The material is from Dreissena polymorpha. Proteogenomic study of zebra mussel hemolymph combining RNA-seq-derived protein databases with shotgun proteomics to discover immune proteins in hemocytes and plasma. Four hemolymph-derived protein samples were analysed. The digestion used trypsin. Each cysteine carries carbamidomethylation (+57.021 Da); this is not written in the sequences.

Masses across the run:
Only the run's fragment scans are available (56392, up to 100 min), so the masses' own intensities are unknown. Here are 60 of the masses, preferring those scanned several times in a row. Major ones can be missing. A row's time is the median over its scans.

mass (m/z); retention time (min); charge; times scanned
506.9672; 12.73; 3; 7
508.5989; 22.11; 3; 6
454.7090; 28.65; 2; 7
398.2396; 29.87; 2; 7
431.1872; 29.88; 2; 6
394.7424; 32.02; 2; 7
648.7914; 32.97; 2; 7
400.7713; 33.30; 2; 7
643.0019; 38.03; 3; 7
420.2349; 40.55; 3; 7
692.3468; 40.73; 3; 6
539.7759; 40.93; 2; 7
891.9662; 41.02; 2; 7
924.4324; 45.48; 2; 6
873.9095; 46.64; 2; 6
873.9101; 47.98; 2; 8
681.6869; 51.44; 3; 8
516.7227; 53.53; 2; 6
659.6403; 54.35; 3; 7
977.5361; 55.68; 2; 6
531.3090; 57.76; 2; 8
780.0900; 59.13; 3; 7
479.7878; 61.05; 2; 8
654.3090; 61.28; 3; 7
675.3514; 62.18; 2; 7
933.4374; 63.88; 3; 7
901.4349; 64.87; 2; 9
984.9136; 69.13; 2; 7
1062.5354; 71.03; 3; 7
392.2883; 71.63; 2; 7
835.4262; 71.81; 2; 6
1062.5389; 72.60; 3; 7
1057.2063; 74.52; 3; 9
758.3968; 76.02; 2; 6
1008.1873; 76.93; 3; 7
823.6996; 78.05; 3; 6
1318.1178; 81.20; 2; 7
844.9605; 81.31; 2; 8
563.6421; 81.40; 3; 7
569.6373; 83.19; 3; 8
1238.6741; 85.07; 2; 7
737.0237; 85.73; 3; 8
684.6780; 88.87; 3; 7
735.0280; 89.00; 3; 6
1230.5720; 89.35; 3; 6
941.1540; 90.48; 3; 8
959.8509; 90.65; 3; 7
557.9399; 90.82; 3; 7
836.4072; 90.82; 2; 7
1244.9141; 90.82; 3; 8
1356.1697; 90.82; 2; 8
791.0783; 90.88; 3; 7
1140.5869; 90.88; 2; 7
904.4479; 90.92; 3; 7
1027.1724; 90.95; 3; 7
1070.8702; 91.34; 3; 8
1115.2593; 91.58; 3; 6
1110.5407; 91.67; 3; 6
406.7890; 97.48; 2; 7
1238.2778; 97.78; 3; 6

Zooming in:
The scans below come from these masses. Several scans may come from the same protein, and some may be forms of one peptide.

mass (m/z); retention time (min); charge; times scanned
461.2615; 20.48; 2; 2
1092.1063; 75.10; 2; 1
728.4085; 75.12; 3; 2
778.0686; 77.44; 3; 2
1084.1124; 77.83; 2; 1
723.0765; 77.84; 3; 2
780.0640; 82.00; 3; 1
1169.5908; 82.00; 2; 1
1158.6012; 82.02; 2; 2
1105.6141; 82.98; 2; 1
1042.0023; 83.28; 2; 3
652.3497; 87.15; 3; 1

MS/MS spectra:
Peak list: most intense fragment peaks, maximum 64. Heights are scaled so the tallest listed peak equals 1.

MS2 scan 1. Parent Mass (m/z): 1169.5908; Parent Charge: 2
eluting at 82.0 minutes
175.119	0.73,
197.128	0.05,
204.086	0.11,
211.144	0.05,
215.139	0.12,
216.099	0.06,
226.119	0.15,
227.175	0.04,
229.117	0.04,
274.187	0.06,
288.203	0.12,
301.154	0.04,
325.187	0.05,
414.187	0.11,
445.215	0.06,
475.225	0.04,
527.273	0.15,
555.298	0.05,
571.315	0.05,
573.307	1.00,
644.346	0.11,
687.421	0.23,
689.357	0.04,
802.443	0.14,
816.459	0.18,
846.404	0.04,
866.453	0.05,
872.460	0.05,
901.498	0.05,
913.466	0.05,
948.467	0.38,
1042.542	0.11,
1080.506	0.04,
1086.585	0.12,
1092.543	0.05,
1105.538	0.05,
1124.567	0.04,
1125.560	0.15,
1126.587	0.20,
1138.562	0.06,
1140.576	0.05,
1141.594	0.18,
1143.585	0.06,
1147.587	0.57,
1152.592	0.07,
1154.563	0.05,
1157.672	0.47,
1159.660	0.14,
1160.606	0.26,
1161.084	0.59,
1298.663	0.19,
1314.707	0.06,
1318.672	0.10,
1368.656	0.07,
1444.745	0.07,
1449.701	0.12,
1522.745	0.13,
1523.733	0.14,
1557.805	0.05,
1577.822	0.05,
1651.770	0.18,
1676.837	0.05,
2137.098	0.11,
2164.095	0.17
Rank 1: LTVEAMNIMGITPEEQSALLR with a sodium ion in place of a proton (+21.982 Da) (unlocalised) (40%)
What each peak is:
175.119	0.73 "y1",
197.128	0.05 "b2-H2O",
204.086	0.11 "?",
211.144	0.05 "?",
215.139	0.12 "b2",
216.099	0.06 "?",
226.119	0.15 "?",
227.175	0.04 "?",
229.117	0.04 "?",
274.187	0.06 "?",
288.203	0.12 "y2",
301.154	0.04 "?",
325.187	0.05 "?",
414.187	0.11 "?",
445.215	0.06 "?",
475.225	0.04 "?",
527.273	0.15 "?",
555.298	0.05 "?",
571.315	0.05 "?",
573.307	1.00 "?",
644.346	0.11 "?",
687.421	0.23 "y6",
689.357	0.04 "?",
802.443	0.14 "?",
816.459	0.18 "y7",
846.404	0.04 "?",
866.453	0.05 "?",
872.460	0.05 "?",
901.498	0.05 "?",
913.466	0.05 "?",
948.467	0.38 "?",
1042.542	0.11 "y9",
1080.506	0.04 "?",
1086.585	0.12 "?",
1092.543	0.05 "?",
1105.538	0.05 "?",
1124.567	0.04 "?",
1125.560	0.15 "?",
1126.587	0.20 "y10-NH3",
1138.562	0.06 "?",
1140.576	0.05 "?",
1141.594	0.18 "?",
1143.585	0.06 "y10",
1147.587	0.57 "?",
1152.592	0.07 "?",
1154.563	0.05 "?",
1157.672	0.47 "?",
1159.660	0.14 "?",
1160.606	0.26 "p-H2O^2",
1161.084	0.59 "p-NH3^2",
1298.663	0.19 "?",
1314.707	0.06 "?",
1318.672	0.10 "?",
1368.656	0.07 "?",
1444.745	0.07 "y13",
1449.701	0.12 "?",
1522.745	0.13 "b14",
1523.733	0.14 "?",
1557.805	0.05 "y14",
1577.822	0.05 "?",
1651.770	0.18 "b15",
1676.837	0.05 "?",
2137.098	0.11 "?",
2164.095	0.17 "b20"

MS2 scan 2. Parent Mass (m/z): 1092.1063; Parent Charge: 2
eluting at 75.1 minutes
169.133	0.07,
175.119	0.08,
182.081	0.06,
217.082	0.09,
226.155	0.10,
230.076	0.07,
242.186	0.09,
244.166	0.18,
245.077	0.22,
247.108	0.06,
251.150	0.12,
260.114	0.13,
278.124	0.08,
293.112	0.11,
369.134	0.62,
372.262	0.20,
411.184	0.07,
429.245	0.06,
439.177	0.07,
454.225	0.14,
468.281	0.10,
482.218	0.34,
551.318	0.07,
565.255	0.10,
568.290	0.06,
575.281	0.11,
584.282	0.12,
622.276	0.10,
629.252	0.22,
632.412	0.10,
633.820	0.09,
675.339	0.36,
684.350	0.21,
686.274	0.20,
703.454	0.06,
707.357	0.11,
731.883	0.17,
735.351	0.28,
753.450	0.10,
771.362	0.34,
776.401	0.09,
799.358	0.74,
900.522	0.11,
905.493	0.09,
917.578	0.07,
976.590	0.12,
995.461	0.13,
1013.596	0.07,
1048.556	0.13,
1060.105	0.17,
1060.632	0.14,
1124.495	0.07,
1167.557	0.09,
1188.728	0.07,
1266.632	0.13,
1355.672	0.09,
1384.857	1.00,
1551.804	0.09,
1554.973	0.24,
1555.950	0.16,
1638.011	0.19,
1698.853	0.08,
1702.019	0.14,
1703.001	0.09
Rank 1: ACHLM[+15.9949]GLPVTAVTLAFLKPK (99%)
What each peak is:
169.133	0.07 "?",
175.119	0.08 "?",
182.081	0.06 "?",
217.082	0.09 "?",
226.155	0.10 "y2-H2O",
230.076	0.07 "?",
242.186	0.09 "internal LK",
244.166	0.18 "y2",
245.077	0.22 "?",
247.108	0.06 "?",
251.150	0.12 "internal HL",
260.114	0.13 "?",
278.124	0.08 "?",
293.112	0.11 "?",
369.134	0.62 "b3",
372.262	0.20 "y3",
411.184	0.07 "internal CHL",
429.245	0.06 "?",
439.177	0.07 "?",
454.225	0.14 "a4",
468.281	0.10 "internal PVTAV",
482.218	0.34 "b4",
551.318	0.07 "?",
565.255	0.10 "b5-CH4SO",
568.290	0.06 "?",
575.281	0.11 "b11-H2O^2",
584.282	0.12 "b11^2",
622.276	0.10 "b6-CH4SO",
629.252	0.22 "b5",
632.412	0.10 "y5",
633.820	0.09 "b12^2",
675.339	0.36 "b13-H2O^2",
684.350	0.21 "b13^2",
686.274	0.20 "b6",
703.454	0.06 "y6",
707.357	0.11 "?",
731.883	0.17 "b14-H2O^2",
735.351	0.28 "?",
753.450	0.10 "?",
771.362	0.34 "a7",
776.401	0.09 "b15^2",
799.358	0.74 "b7",
900.522	0.11 "?",
905.493	0.09 "?",
917.578	0.07 "y8",
976.590	0.12 "y18^2",
995.461	0.13 "b9",
1013.596	0.07 "?",
1048.556	0.13 "?",
1060.105	0.17 "p-CH4SO^2",
1060.632	0.14 "?",
1124.495	0.07 "?",
1167.557	0.09 "b11",
1188.728	0.07 "y11",
1266.632	0.13 "b12",
1355.672	0.09 "?",
1384.857	1.00 "y13",
1551.804	0.09 "b15",
1554.973	0.24 "y15",
1555.950	0.16 "?",
1638.011	0.19 "?",
1698.853	0.08 "b16",
1702.019	0.14 "y16",
1703.001	0.09 "?"

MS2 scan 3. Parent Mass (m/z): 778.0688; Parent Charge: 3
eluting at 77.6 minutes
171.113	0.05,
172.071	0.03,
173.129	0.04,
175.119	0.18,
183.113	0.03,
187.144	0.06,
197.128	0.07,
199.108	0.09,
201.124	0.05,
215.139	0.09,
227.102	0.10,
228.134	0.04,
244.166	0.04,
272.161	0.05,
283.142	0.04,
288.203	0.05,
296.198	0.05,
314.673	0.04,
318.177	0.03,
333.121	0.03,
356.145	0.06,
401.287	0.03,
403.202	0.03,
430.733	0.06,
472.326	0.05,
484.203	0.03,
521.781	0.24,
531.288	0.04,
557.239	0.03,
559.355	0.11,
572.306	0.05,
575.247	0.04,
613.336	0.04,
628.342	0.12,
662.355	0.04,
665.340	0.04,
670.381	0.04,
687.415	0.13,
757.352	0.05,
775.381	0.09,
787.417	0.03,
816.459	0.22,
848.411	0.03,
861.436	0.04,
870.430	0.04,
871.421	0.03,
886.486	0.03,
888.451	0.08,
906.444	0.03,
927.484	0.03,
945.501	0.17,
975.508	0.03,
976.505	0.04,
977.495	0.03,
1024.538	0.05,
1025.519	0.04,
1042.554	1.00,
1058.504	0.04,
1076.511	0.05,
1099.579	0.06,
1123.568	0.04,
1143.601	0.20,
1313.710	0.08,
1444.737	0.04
Rank 1: LTVEAM[+15.9949]NIMGITPEEQSALLR (99%)
What each peak is:
171.113	0.05 "internal GI",
172.071	0.03 "?",
173.129	0.04 "internal TV-CO",
175.119	0.18 "y1",
183.113	0.03 "internal TV-H2O",
187.144	0.06 "a2",
197.128	0.07 "b2-H2O",
199.108	0.09 "internal TP",
201.124	0.05 "internal TV",
215.139	0.09 "b2",
227.102	0.10 "internal PE",
228.134	0.04 "internal NI",
244.166	0.04 "?",
272.161	0.05 "internal GIT",
283.142	0.04 "?",
288.203	0.05 "y2",
296.198	0.05 "b3-H2O",
314.673	0.04 "?",
318.177	0.03 "?",
333.121	0.03 "internal AM[+15.9949]N",
356.145	0.06 "internal PEE",
401.287	0.03 "y3",
403.202	0.03 "internal MGIT",
430.733	0.06 "?",
472.326	0.05 "y4",
484.203	0.03 "internal PEEQ",
521.781	0.24 "y9^2",
531.288	0.04 "?",
557.239	0.03 "?",
559.355	0.11 "y5",
572.306	0.05 "y10^2",
575.247	0.04 "?",
613.336	0.04 "?",
628.342	0.12 "?",
662.355	0.04 "?",
665.340	0.04 "?",
670.381	0.04 "?",
687.415	0.13 "y6",
757.352	0.05 "b7-H2O",
775.381	0.09 "?",
787.417	0.03 "?",
816.459	0.22 "y7",
848.411	0.03 "?",
861.436	0.04 "?",
870.430	0.04 "?",
871.421	0.03 "b8-NH3",
886.486	0.03 "?",
888.451	0.08 "b8",
906.444	0.03 "?",
927.484	0.03 "y8-H2O",
945.501	0.17 "y8",
975.508	0.03 "?",
976.505	0.04 "?",
977.495	0.03 "?",
1024.538	0.05 "y9-H2O",
1025.519	0.04 "y9-NH3",
1042.554	1.00 "y9",
1058.504	0.04 "b10-H2O",
1076.511	0.05 "b10",
1099.579	0.06 "?",
1123.568	0.04 "?",
1143.601	0.20 "y10",
1313.710	0.08 "y12",
1444.737	0.04 "y13"

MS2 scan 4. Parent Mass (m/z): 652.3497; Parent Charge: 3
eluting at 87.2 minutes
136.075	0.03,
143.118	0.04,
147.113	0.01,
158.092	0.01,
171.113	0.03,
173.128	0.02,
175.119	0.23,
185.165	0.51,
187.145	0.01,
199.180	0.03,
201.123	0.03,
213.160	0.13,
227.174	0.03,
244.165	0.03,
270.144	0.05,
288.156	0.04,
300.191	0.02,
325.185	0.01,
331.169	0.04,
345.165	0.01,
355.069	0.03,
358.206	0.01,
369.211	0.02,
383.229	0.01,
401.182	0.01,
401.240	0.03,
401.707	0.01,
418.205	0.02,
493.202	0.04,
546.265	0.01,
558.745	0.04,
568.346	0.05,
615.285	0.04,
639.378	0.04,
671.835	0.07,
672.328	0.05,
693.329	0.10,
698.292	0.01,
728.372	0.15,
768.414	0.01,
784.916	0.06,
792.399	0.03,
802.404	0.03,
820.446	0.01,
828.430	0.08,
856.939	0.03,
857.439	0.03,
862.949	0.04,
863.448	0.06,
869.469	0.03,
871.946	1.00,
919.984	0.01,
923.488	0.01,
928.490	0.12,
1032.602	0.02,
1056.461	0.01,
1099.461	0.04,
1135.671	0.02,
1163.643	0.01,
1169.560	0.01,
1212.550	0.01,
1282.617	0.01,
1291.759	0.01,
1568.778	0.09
Rank 1: unassigned

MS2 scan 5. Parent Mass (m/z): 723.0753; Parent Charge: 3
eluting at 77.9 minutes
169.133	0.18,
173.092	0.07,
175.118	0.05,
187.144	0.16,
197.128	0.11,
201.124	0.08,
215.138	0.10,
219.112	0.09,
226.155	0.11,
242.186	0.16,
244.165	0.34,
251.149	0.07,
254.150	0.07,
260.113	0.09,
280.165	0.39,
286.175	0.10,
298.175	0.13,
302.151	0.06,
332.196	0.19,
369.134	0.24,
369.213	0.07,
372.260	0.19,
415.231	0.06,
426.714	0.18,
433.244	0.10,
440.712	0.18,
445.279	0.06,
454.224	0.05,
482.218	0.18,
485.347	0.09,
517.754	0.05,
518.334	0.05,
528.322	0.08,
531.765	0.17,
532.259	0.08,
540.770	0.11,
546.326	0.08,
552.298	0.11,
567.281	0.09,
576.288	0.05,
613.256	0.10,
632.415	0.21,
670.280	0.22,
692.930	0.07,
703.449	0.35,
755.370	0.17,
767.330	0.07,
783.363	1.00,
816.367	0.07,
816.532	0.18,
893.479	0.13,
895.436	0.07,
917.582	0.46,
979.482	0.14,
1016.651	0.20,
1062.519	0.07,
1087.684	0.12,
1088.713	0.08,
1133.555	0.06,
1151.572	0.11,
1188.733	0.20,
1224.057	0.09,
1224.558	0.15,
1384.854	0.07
Compared with scan 2, this peptide measures about 15.99 Da lighter. Shared peaks include scan 2's b4, y2, y3, y5, y6, y8, y11 and y13. Shifted by that mass: that scan's b5 to 613.256, b6 to 670.280, b7 to 783.363, b9 to 979.482, b11 to 1151.572.
Rank 1: ACHLMGLPVTAVTLAFLKPK (99%)
What each peak is:
169.133	0.18 "internal PV-CO",
173.092	0.07 "internal TA",
175.118	0.05 "?",
187.144	0.16 "internal TL-CO",
197.128	0.11 "internal PV",
201.124	0.08 "internal VT",
215.138	0.10 "internal TL",
219.112	0.09 "internal AF",
226.155	0.11 "y2-H2O",
242.186	0.16 "internal LK",
244.165	0.34 "y2",
251.149	0.07 "internal HL",
254.150	0.07 "?",
260.113	0.09 "?",
280.165	0.39 "internal PVT-H2O",
286.175	0.10 "internal TLA",
298.175	0.13 "internal PVT",
302.151	0.06 "internal LMG",
332.196	0.19 "internal LAF",
369.134	0.24 "b3",
369.213	0.07 "internal PVTA",
372.260	0.19 "y3",
415.231	0.06 "?",
426.714	0.18 "?",
433.244	0.10 "internal TLAF",
440.712	0.18 "b8^2",
445.279	0.06 "internal LAFL",
454.224	0.05 "a4",
482.218	0.18 "b4",
485.347	0.09 "y4",
517.754	0.05 "?",
518.334	0.05 "?",
528.322	0.08 "?",
531.765	0.17 "b10-H2O^2",
532.259	0.08 "?",
540.770	0.11 "b10^2",
546.326	0.08 "?",
552.298	0.11 "?",
567.281	0.09 "b11-H2O^2",
576.288	0.05 "b11^2",
613.256	0.10 "b5",
632.415	0.21 "y5",
670.280	0.22 "b6",
692.930	0.07 "y13^2",
703.449	0.35 "y6",
755.370	0.17 "a7",
767.330	0.07 "?",
783.363	1.00 "b7",
816.367	0.07 "?",
816.532	0.18 "y7",
893.479	0.13 "?",
895.436	0.07 "?",
917.582	0.46 "y8",
979.482	0.14 "b9",
1016.651	0.20 "y9",
1062.519	0.07 "b10-H2O",
1087.684	0.12 "y10",
1088.713	0.08 "?",
1133.555	0.06 "b11-H2O",
1151.572	0.11 "b11",
1188.733	0.20 "y11",
1224.057	0.09 "?",
1224.558	0.15 "?",
1384.854	0.07 "y13"

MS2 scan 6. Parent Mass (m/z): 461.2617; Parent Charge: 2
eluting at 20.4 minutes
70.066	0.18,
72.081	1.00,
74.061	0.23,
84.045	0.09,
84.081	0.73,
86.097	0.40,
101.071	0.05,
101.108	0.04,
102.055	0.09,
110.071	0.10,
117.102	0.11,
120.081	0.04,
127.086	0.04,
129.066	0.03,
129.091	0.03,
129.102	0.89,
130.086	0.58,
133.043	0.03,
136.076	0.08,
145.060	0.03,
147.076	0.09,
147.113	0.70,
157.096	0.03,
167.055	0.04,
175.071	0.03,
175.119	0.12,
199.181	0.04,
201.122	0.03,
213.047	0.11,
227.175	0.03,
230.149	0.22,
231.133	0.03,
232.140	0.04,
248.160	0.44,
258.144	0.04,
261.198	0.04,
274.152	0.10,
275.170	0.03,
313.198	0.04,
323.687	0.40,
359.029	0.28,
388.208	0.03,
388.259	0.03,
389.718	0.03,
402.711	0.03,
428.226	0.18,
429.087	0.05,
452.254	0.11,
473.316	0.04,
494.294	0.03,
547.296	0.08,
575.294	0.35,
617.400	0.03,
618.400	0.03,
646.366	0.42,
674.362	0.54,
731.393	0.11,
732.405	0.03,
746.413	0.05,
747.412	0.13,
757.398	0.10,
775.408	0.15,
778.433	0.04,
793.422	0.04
Rank 1: VGRDFVTK (99%)
What each peak is:
70.066	0.18 "?",
72.081	1.00 "imm. V",
74.061	0.23 "imm. T",
84.045	0.09 "?",
84.081	0.73 "imm. K-NH3",
86.097	0.40 "?",
101.071	0.05 "?",
101.108	0.04 "imm. K",
102.055	0.09 "?",
110.071	0.10 "?",
117.102	0.11 "?",
120.081	0.04 "imm. F",
127.086	0.04 "?",
129.066	0.03 "?",
129.091	0.03 "?",
129.102	0.89 "a2",
130.086	0.58 "y1-NH3",
133.043	0.03 "?",
136.076	0.08 "?",
145.060	0.03 "?",
147.076	0.09 "?",
147.113	0.70 "y1",
157.096	0.03 "b2",
167.055	0.04 "?",
175.071	0.03 "?",
175.119	0.12 "?",
199.181	0.04 "?",
201.122	0.03 "internal VT",
213.047	0.11 "?",
227.175	0.03 "?",
230.149	0.22 "y2-H2O",
231.133	0.03 "y2-NH3",
232.140	0.04 "?",
248.160	0.44 "y2",
258.144	0.04 "?",
261.198	0.04 "?",
274.152	0.10 "?",
275.170	0.03 "?",
313.198	0.04 "b3",
323.687	0.40 "?",
359.029	0.28 "?",
388.208	0.03 "b7^2",
388.259	0.03 "?",
389.718	0.03 "?",
402.711	0.03 "?",
428.226	0.18 "b4",
429.087	0.05 "?",
452.254	0.11 "p-H2O^2",
473.316	0.04 "?",
494.294	0.03 "y4",
547.296	0.08 "a5",
575.294	0.35 "b5",
617.400	0.03 "?",
618.400	0.03 "?",
646.366	0.42 "a6",
674.362	0.54 "b6",
731.393	0.11 "?",
732.405	0.03 "?",
746.413	0.05 "?",
747.412	0.13 "y6-H2O",
757.398	0.10 "b7-H2O",
775.408	0.15 "b7",
778.433	0.04 "?",
793.422	0.04 "?"

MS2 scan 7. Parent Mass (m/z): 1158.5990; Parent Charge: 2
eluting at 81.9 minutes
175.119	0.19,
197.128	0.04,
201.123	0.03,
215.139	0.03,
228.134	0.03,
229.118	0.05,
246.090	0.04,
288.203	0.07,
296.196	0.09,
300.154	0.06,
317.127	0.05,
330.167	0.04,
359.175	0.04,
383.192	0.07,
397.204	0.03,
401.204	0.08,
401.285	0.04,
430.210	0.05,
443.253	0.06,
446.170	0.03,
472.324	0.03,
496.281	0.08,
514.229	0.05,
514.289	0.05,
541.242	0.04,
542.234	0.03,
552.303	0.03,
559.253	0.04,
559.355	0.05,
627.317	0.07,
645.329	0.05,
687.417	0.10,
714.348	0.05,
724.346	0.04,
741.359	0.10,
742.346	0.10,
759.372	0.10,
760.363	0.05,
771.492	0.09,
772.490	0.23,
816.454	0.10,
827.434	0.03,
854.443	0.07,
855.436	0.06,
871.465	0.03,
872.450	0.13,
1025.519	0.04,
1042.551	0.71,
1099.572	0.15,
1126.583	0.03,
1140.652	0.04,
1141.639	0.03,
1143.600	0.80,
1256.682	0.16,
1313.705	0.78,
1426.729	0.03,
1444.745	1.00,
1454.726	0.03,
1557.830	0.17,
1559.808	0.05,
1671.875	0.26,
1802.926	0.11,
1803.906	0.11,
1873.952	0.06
Compared with scan 3, the neutral mass is about 16.00 Da lighter. The peaks in common include scan 3's y4, y5, y6, y7, y9, y10, y12 and y13. Moved by the same mass: that scan's b8 to 872.450.
Rank 1: LTVEAMNIMGITPEEQSALLR (99%)
What each peak is:
175.119	0.19 "y1",
197.128	0.04 "b2-H2O",
201.123	0.03 "internal TV",
215.139	0.03 "b2",
228.134	0.03 "internal NI",
229.118	0.05 "internal VE",
246.090	0.04 "internal MN",
288.203	0.07 "y2",
296.196	0.09 "b3-H2O",
300.154	0.06 "internal VEA",
317.127	0.05 "internal AMN",
330.167	0.04 "internal TVE",
359.175	0.04 "internal MNI",
383.192	0.07 "?",
397.204	0.03 "?",
401.204	0.08 "internal TVEA",
401.285	0.04 "y3",
430.210	0.05 "internal AMNI",
443.253	0.06 "b4",
446.170	0.03 "internal EAMN",
472.324	0.03 "y4",
496.281	0.08 "b5-H2O",
514.229	0.05 "?",
514.289	0.05 "b5",
541.242	0.04 "?",
542.234	0.03 "?",
552.303	0.03 "?",
559.253	0.04 "?",
559.355	0.05 "y5",
627.317	0.07 "b6-H2O",
645.329	0.05 "b6",
687.417	0.10 "y6",
714.348	0.05 "?",
724.346	0.04 "?",
741.359	0.10 "b7-H2O",
742.346	0.10 "b7-NH3",
759.372	0.10 "b7",
760.363	0.05 "?",
771.492	0.09 "?",
772.490	0.23 "?",
816.454	0.10 "y7",
827.434	0.03 "y15-H2O^2",
854.443	0.07 "b8-H2O",
855.436	0.06 "b8-NH3",
871.465	0.03 "?",
872.450	0.13 "b8",
1025.519	0.04 "y9-NH3",
1042.551	0.71 "y9",
1099.572	0.15 "?",
1126.583	0.03 "y10-NH3",
1140.652	0.04 "?",
1141.639	0.03 "?",
1143.600	0.80 "y10",
1256.682	0.16 "y11",
1313.705	0.78 "y12",
1426.729	0.03 "y13-H2O",
1444.745	1.00 "y13",
1454.726	0.03 "?",
1557.830	0.17 "y14",
1559.808	0.05 "?",
1671.875	0.26 "y15",
1802.926	0.11 "y16",
1803.906	0.11 "?",
1873.952	0.06 "y17"

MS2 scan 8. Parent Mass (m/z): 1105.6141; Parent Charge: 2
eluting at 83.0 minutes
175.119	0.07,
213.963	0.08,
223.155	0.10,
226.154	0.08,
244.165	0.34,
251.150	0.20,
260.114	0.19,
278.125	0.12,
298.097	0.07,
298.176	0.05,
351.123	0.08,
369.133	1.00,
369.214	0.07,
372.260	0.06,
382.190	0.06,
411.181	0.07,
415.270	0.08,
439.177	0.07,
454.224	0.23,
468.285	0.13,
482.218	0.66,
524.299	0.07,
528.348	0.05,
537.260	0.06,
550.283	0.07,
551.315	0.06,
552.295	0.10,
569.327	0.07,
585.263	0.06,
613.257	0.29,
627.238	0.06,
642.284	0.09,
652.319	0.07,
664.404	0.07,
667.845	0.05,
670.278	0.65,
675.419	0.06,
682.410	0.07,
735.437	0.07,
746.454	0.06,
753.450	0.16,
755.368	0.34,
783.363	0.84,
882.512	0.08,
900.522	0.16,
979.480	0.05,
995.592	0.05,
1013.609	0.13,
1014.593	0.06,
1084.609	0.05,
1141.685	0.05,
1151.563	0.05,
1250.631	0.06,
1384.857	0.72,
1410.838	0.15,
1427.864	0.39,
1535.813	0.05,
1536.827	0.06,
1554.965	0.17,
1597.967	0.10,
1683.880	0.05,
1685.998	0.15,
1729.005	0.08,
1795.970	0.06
Compared with scan 5, this peptide measures about 43.01 Da heavier. Recurring here: that scan's b3, b4, b5, b6, b7, b9, b11 and y2. Moved by the same mass: that scan's y3 to 415.270, y4 to 528.348, y5 to 675.419, y6 to 746.454, y13 to 1427.864.
Rank 1: ACHLMGLPVTAVTLAFLK[+43.0058]PK (90%)
What each peak is:
175.119	0.07 "?",
213.963	0.08 "?",
223.155	0.10 "internal HL-CO",
226.154	0.08 "y2-H2O",
244.165	0.34 "y2",
251.150	0.20 "internal HL",
260.114	0.19 "?",
278.125	0.12 "?",
298.097	0.07 "internal CH",
298.176	0.05 "internal PVT",
351.123	0.08 "b3-H2O",
369.133	1.00 "b3",
369.214	0.07 "internal PVTA",
372.260	0.06 "?",
382.190	0.06 "internal HLM",
411.181	0.07 "internal CHL",
415.270	0.08 "y3",
439.177	0.07 "?",
454.224	0.23 "a4",
468.285	0.13 "internal PVTAV",
482.218	0.66 "b4",
524.299	0.07 "?",
528.348	0.05 "y4",
537.260	0.06 "?",
550.283	0.07 "?",
551.315	0.06 "?",
552.295	0.10 "?",
569.327	0.07 "internal PVTAVT",
585.263	0.06 "a5",
613.257	0.29 "b5",
627.238	0.06 "?",
642.284	0.09 "a6",
652.319	0.07 "?",
664.404	0.07 "?",
667.845	0.05 "?",
670.278	0.65 "b6",
675.419	0.06 "y5",
682.410	0.07 "?",
735.437	0.07 "?",
746.454	0.06 "y6",
753.450	0.16 "?",
755.368	0.34 "a7",
783.363	0.84 "b7",
882.512	0.08 "?",
900.522	0.16 "?",
979.480	0.05 "b9",
995.592	0.05 "?",
1013.609	0.13 "?",
1014.593	0.06 "?",
1084.609	0.05 "?",
1141.685	0.05 "?",
1151.563	0.05 "b11",
1250.631	0.06 "b12",
1384.857	0.72 "?",
1410.838	0.15 "y13-NH3",
1427.864	0.39 "y13",
1535.813	0.05 "b15",
1536.827	0.06 "b15 iso1",
1554.965	0.17 "?",
1597.967	0.10 "y15",
1683.880	0.05 "?",
1685.998	0.15 "?",
1729.005	0.08 "y16",
1795.970	0.06 "b17"

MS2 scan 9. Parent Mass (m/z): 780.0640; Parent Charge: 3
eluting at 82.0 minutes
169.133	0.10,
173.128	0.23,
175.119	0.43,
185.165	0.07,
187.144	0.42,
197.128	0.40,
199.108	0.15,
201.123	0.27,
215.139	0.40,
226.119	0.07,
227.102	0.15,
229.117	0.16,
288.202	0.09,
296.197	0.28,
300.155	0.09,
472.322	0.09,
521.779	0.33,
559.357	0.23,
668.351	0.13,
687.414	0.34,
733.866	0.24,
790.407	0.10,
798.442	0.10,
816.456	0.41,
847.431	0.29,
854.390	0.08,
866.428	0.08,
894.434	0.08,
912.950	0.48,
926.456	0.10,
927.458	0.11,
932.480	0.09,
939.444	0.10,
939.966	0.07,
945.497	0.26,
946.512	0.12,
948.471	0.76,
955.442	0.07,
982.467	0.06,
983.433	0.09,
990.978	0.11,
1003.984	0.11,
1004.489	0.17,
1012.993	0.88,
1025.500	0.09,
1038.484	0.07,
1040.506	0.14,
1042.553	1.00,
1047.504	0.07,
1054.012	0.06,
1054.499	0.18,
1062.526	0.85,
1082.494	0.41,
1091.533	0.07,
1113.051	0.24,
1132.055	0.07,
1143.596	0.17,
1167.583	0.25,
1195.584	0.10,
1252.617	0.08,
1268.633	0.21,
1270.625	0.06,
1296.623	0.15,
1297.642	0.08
Rank 1: none found

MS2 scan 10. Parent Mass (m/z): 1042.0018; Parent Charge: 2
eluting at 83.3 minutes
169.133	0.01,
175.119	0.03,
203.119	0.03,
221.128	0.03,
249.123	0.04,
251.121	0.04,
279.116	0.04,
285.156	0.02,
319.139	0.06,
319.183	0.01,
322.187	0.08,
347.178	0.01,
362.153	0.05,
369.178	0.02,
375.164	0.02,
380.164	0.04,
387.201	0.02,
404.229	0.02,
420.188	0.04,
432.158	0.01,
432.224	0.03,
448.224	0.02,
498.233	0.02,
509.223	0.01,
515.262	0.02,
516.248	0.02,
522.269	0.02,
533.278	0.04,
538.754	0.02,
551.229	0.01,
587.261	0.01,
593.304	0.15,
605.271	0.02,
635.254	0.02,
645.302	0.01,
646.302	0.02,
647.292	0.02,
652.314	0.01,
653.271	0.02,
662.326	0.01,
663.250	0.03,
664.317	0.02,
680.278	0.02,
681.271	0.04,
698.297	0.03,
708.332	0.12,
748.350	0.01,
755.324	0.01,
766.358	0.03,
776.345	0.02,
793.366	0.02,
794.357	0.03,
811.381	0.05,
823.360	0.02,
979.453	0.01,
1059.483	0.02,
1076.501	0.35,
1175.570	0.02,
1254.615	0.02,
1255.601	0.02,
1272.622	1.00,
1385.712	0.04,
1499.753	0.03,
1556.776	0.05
Rank 1: FMTFGNIPVPGVDDAAEFR (99%)
What each peak is:
169.133	0.01 "?",
175.119	0.03 "y1",
203.119	0.03 "?",
221.128	0.03 "internal TF-CO",
249.123	0.04 "internal TF",
251.121	0.04 "a2",
279.116	0.04 "b2",
285.156	0.02 "internal GNI",
319.139	0.06 "internal FGN",
319.183	0.01 "?",
322.187	0.08 "y2",
347.178	0.01 "?",
362.153	0.05 "b3-H2O",
369.178	0.02 "internal PGVD",
375.164	0.02 "?",
380.164	0.04 "b3",
387.201	0.02 "?",
404.229	0.02 "?",
420.188	0.04 "internal TFGN",
432.158	0.01 "?",
432.224	0.03 "internal FGNI",
448.224	0.02 "?",
498.233	0.02 "?",
509.223	0.01 "b4-H2O",
515.262	0.02 "?",
516.248	0.02 "?",
522.269	0.02 "y4",
533.278	0.04 "?",
538.754	0.02 "y10^2",
551.229	0.01 "?",
587.261	0.01 "?",
593.304	0.15 "y5",
605.271	0.02 "?",
635.254	0.02 "?",
645.302	0.01 "?",
646.302	0.02 "?",
647.292	0.02 "?",
652.314	0.01 "?",
653.271	0.02 "?",
662.326	0.01 "?",
663.250	0.03 "?",
664.317	0.02 "?",
680.278	0.02 "?",
681.271	0.04 "b6-NH3",
698.297	0.03 "b6",
708.332	0.12 "y6",
748.350	0.01 "?",
755.324	0.01 "?",
766.358	0.03 "?",
776.345	0.02 "?",
793.366	0.02 "b7-H2O",
794.357	0.03 "b7-NH3",
811.381	0.05 "b7",
823.360	0.02 "y7",
979.453	0.01 "y9",
1059.483	0.02 "y10-NH3",
1076.501	0.35 "y10",
1175.570	0.02 "y11",
1254.615	0.02 "y12-H2O",
1255.601	0.02 "y12-NH3",
1272.622	1.00 "y12",
1385.712	0.04 "y13",
1499.753	0.03 "y14",
1556.776	0.05 "y15"

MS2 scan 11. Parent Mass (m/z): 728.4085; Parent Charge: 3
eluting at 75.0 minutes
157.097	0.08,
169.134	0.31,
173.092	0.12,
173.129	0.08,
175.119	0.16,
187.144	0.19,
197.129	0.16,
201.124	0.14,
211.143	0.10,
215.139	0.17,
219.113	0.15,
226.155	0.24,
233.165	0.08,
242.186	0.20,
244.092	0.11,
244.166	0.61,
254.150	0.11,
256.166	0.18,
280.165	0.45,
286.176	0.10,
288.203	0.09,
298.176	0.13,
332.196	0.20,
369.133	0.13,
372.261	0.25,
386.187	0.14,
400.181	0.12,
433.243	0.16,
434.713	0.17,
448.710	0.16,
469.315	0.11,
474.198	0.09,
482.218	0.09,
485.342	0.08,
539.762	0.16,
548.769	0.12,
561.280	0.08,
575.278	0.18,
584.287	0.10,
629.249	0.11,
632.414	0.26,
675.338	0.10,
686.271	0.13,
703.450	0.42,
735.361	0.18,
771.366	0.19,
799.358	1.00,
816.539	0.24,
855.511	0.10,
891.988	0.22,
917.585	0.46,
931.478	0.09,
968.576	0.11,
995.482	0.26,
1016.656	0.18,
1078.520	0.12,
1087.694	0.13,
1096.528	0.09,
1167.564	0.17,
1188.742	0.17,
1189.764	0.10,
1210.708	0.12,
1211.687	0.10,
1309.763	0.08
The same neutral mass as scan 2, in a different charge state and at about the same time. Shared peaks include that scan's b11, b11^2, y2, y3, y5, y6, y8 and y11.
Rank 1: ACHLM[+15.9949]GLPVTAVTLAFLKPK (99%)
What each peak is:
157.097	0.08 "?",
169.134	0.31 "internal PV-CO",
173.092	0.12 "internal TA",
173.129	0.08 "internal VT-CO",
175.119	0.16 "?",
187.144	0.19 "internal TL-CO",
197.129	0.16 "internal PV",
201.124	0.14 "internal VT",
211.143	0.10 "internal LP",
215.139	0.17 "internal TL",
219.113	0.15 "internal AF",
226.155	0.24 "y2-H2O",
233.165	0.08 "?",
242.186	0.20 "internal LK",
244.092	0.11 "?",
244.166	0.61 "y2",
254.150	0.11 "?",
256.166	0.18 "?",
280.165	0.45 "internal PVT-H2O",
286.176	0.10 "internal TLA",
288.203	0.09 "?",
298.176	0.13 "internal PVT",
332.196	0.20 "internal LAF",
369.133	0.13 "b3",
372.261	0.25 "y3",
386.187	0.14 "?",
400.181	0.12 "b7^2",
433.243	0.16 "internal TLAF",
434.713	0.17 "?",
448.710	0.16 "b8^2",
469.315	0.11 "?",
474.198	0.09 "?",
482.218	0.09 "b4",
485.342	0.08 "y4",
539.762	0.16 "b10-H2O^2",
548.769	0.12 "b10^2",
561.280	0.08 "?",
575.278	0.18 "b11-H2O^2",
584.287	0.10 "b11^2",
629.249	0.11 "b5",
632.414	0.26 "y5",
675.338	0.10 "b13-H2O^2",
686.271	0.13 "b6",
703.450	0.42 "y6",
735.361	0.18 "b7-CH4SO",
771.366	0.19 "a7",
799.358	1.00 "b7",
816.539	0.24 "y7",
855.511	0.10 "?",
891.988	0.22 "?",
917.585	0.46 "y8",
931.478	0.09 "b9-CH4SO",
968.576	0.11 "?",
995.482	0.26 "b9",
1016.656	0.18 "y9",
1078.520	0.12 "b10-H2O",
1087.694	0.13 "y10",
1096.528	0.09 "b10",
1167.564	0.17 "b11",
1188.742	0.17 "y11",
1189.764	0.10 "?",
1210.708	0.12 "?",
1211.687	0.10 "?",
1309.763	0.08 "?"

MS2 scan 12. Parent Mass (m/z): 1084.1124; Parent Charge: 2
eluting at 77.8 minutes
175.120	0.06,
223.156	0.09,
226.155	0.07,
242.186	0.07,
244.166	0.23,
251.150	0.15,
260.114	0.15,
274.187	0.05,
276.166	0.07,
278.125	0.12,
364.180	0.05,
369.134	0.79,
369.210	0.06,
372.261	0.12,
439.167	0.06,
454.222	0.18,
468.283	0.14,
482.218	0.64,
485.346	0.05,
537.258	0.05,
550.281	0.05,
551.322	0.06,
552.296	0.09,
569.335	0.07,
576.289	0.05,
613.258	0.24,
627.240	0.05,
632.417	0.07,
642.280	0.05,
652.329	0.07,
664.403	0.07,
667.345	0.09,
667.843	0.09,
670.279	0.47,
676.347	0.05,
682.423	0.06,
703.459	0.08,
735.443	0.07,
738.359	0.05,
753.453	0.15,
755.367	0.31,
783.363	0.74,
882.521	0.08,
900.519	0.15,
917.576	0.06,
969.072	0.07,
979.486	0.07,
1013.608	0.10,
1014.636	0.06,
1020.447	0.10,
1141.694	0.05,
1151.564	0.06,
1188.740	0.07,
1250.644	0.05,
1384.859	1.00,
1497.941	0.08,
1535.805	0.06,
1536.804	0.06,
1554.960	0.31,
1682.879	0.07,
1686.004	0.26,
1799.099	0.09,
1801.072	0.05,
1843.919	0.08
The same neutral mass as scan 5, at another charge and at about the same time. Shared peaks include that scan's y2, y3, y4, y5, y6, y8, y11 and y13.
Rank 1: ACHLMGLPVTAVTLAFLKPK (99%)
What each peak is:
175.120	0.06 "?",
223.156	0.09 "internal HL-CO",
226.155	0.07 "y2-H2O",
242.186	0.07 "internal LK",
244.166	0.23 "y2",
251.150	0.15 "internal HL",
260.114	0.15 "?",
274.187	0.05 "?",
276.166	0.07 "?",
278.125	0.12 "?",
364.180	0.05 "?",
369.134	0.79 "b3",
369.210	0.06 "?",
372.261	0.12 "y3",
439.167	0.06 "?",
454.222	0.18 "a4",
468.283	0.14 "internal PVTAV",
482.218	0.64 "b4",
485.346	0.05 "y4",
537.258	0.05 "?",
550.281	0.05 "?",
551.322	0.06 "?",
552.296	0.09 "?",
569.335	0.07 "?",
576.289	0.05 "b11^2",
613.258	0.24 "b5",
627.240	0.05 "?",
632.417	0.07 "y5",
642.280	0.05 "?",
652.329	0.07 "?",
664.403	0.07 "?",
667.345	0.09 "b13-H2O^2",
667.843	0.09 "b13-H2O^2 iso1",
670.279	0.47 "b6",
676.347	0.05 "b13^2",
682.423	0.06 "?",
703.459	0.08 "y6",
735.443	0.07 "?",
738.359	0.05 "?",
753.453	0.15 "?",
755.367	0.31 "a7",
783.363	0.74 "b7",
882.521	0.08 "?",
900.519	0.15 "?",
917.576	0.06 "y8",
969.072	0.07 "?",
979.486	0.07 "b9",
1013.608	0.10 "?",
1014.636	0.06 "?",
1020.447	0.10 "?",
1141.694	0.05 "?",
1151.564	0.06 "b11",
1188.740	0.07 "y11",
1250.644	0.05 "b12",
1384.859	1.00 "y13",
1497.941	0.08 "y14",
1535.805	0.06 "b15",
1536.804	0.06 "b15 iso1",
1554.960	0.31 "y15",
1682.879	0.07 "b16",
1686.004	0.26 "y16",
1799.099	0.09 "y17",
1801.072	0.05 "?",
1843.919	0.08 "?"

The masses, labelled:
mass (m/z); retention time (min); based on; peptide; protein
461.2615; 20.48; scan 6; VGRDFVTK; Myosin motor domain-containing protein (A0A9D4RDQ0)
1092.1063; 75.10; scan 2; ACHLM[+15.9949]GLPVTAVTLAFLKPK; Myosin motor domain-containing protein (A0A9D4RDQ0)
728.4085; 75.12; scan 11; ACHLM[+15.9949]GLPVTAVTLAFLKPK; Myosin motor domain-containing protein (A0A9D4RDQ0)
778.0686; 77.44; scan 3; LTVEAM[+15.9949]NIMGITPEEQSALLR; Myosin motor domain-containing protein (A0A9D4RDQ0)
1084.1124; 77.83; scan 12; ACHLMGLPVTAVTLAFLKPK; Myosin motor domain-containing protein (A0A9D4RDQ0)
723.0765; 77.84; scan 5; ACHLMGLPVTAVTLAFLKPK; Myosin motor domain-containing protein (A0A9D4RDQ0)
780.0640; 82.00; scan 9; no label; -
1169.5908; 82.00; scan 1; LTVEAMNIMGITPEEQSALLR + a sodium ion in place of a proton (+21.982 Da) (site open) (only a guess); Myosin motor domain-containing protein (A0A9D4RDQ0), if the peptide is right
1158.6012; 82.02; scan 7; LTVEAMNIMGITPEEQSALLR; Myosin motor domain-containing protein (A0A9D4RDQ0)
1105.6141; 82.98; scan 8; ACHLMGLPVTAVTLAFLK[+43.0058]PK; Myosin motor domain-containing protein (A0A9D4RDQ0)
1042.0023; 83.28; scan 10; FMTFGNIPVPGVDDAAEFR; Myosin motor domain-containing protein (A0A9D4RDQ0)
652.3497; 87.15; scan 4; no label; -

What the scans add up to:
- Scans 2, 3, 5, 6, 7, 8, 10, 11 and 12: 4 peptides of Myosin motor domain-containing protein (DPMN_026642, A0A9D4RDQ0). These scans cover residues 210-249, 282-301 and 304-311 of its 1856 residues. Scan 1 may belong here too.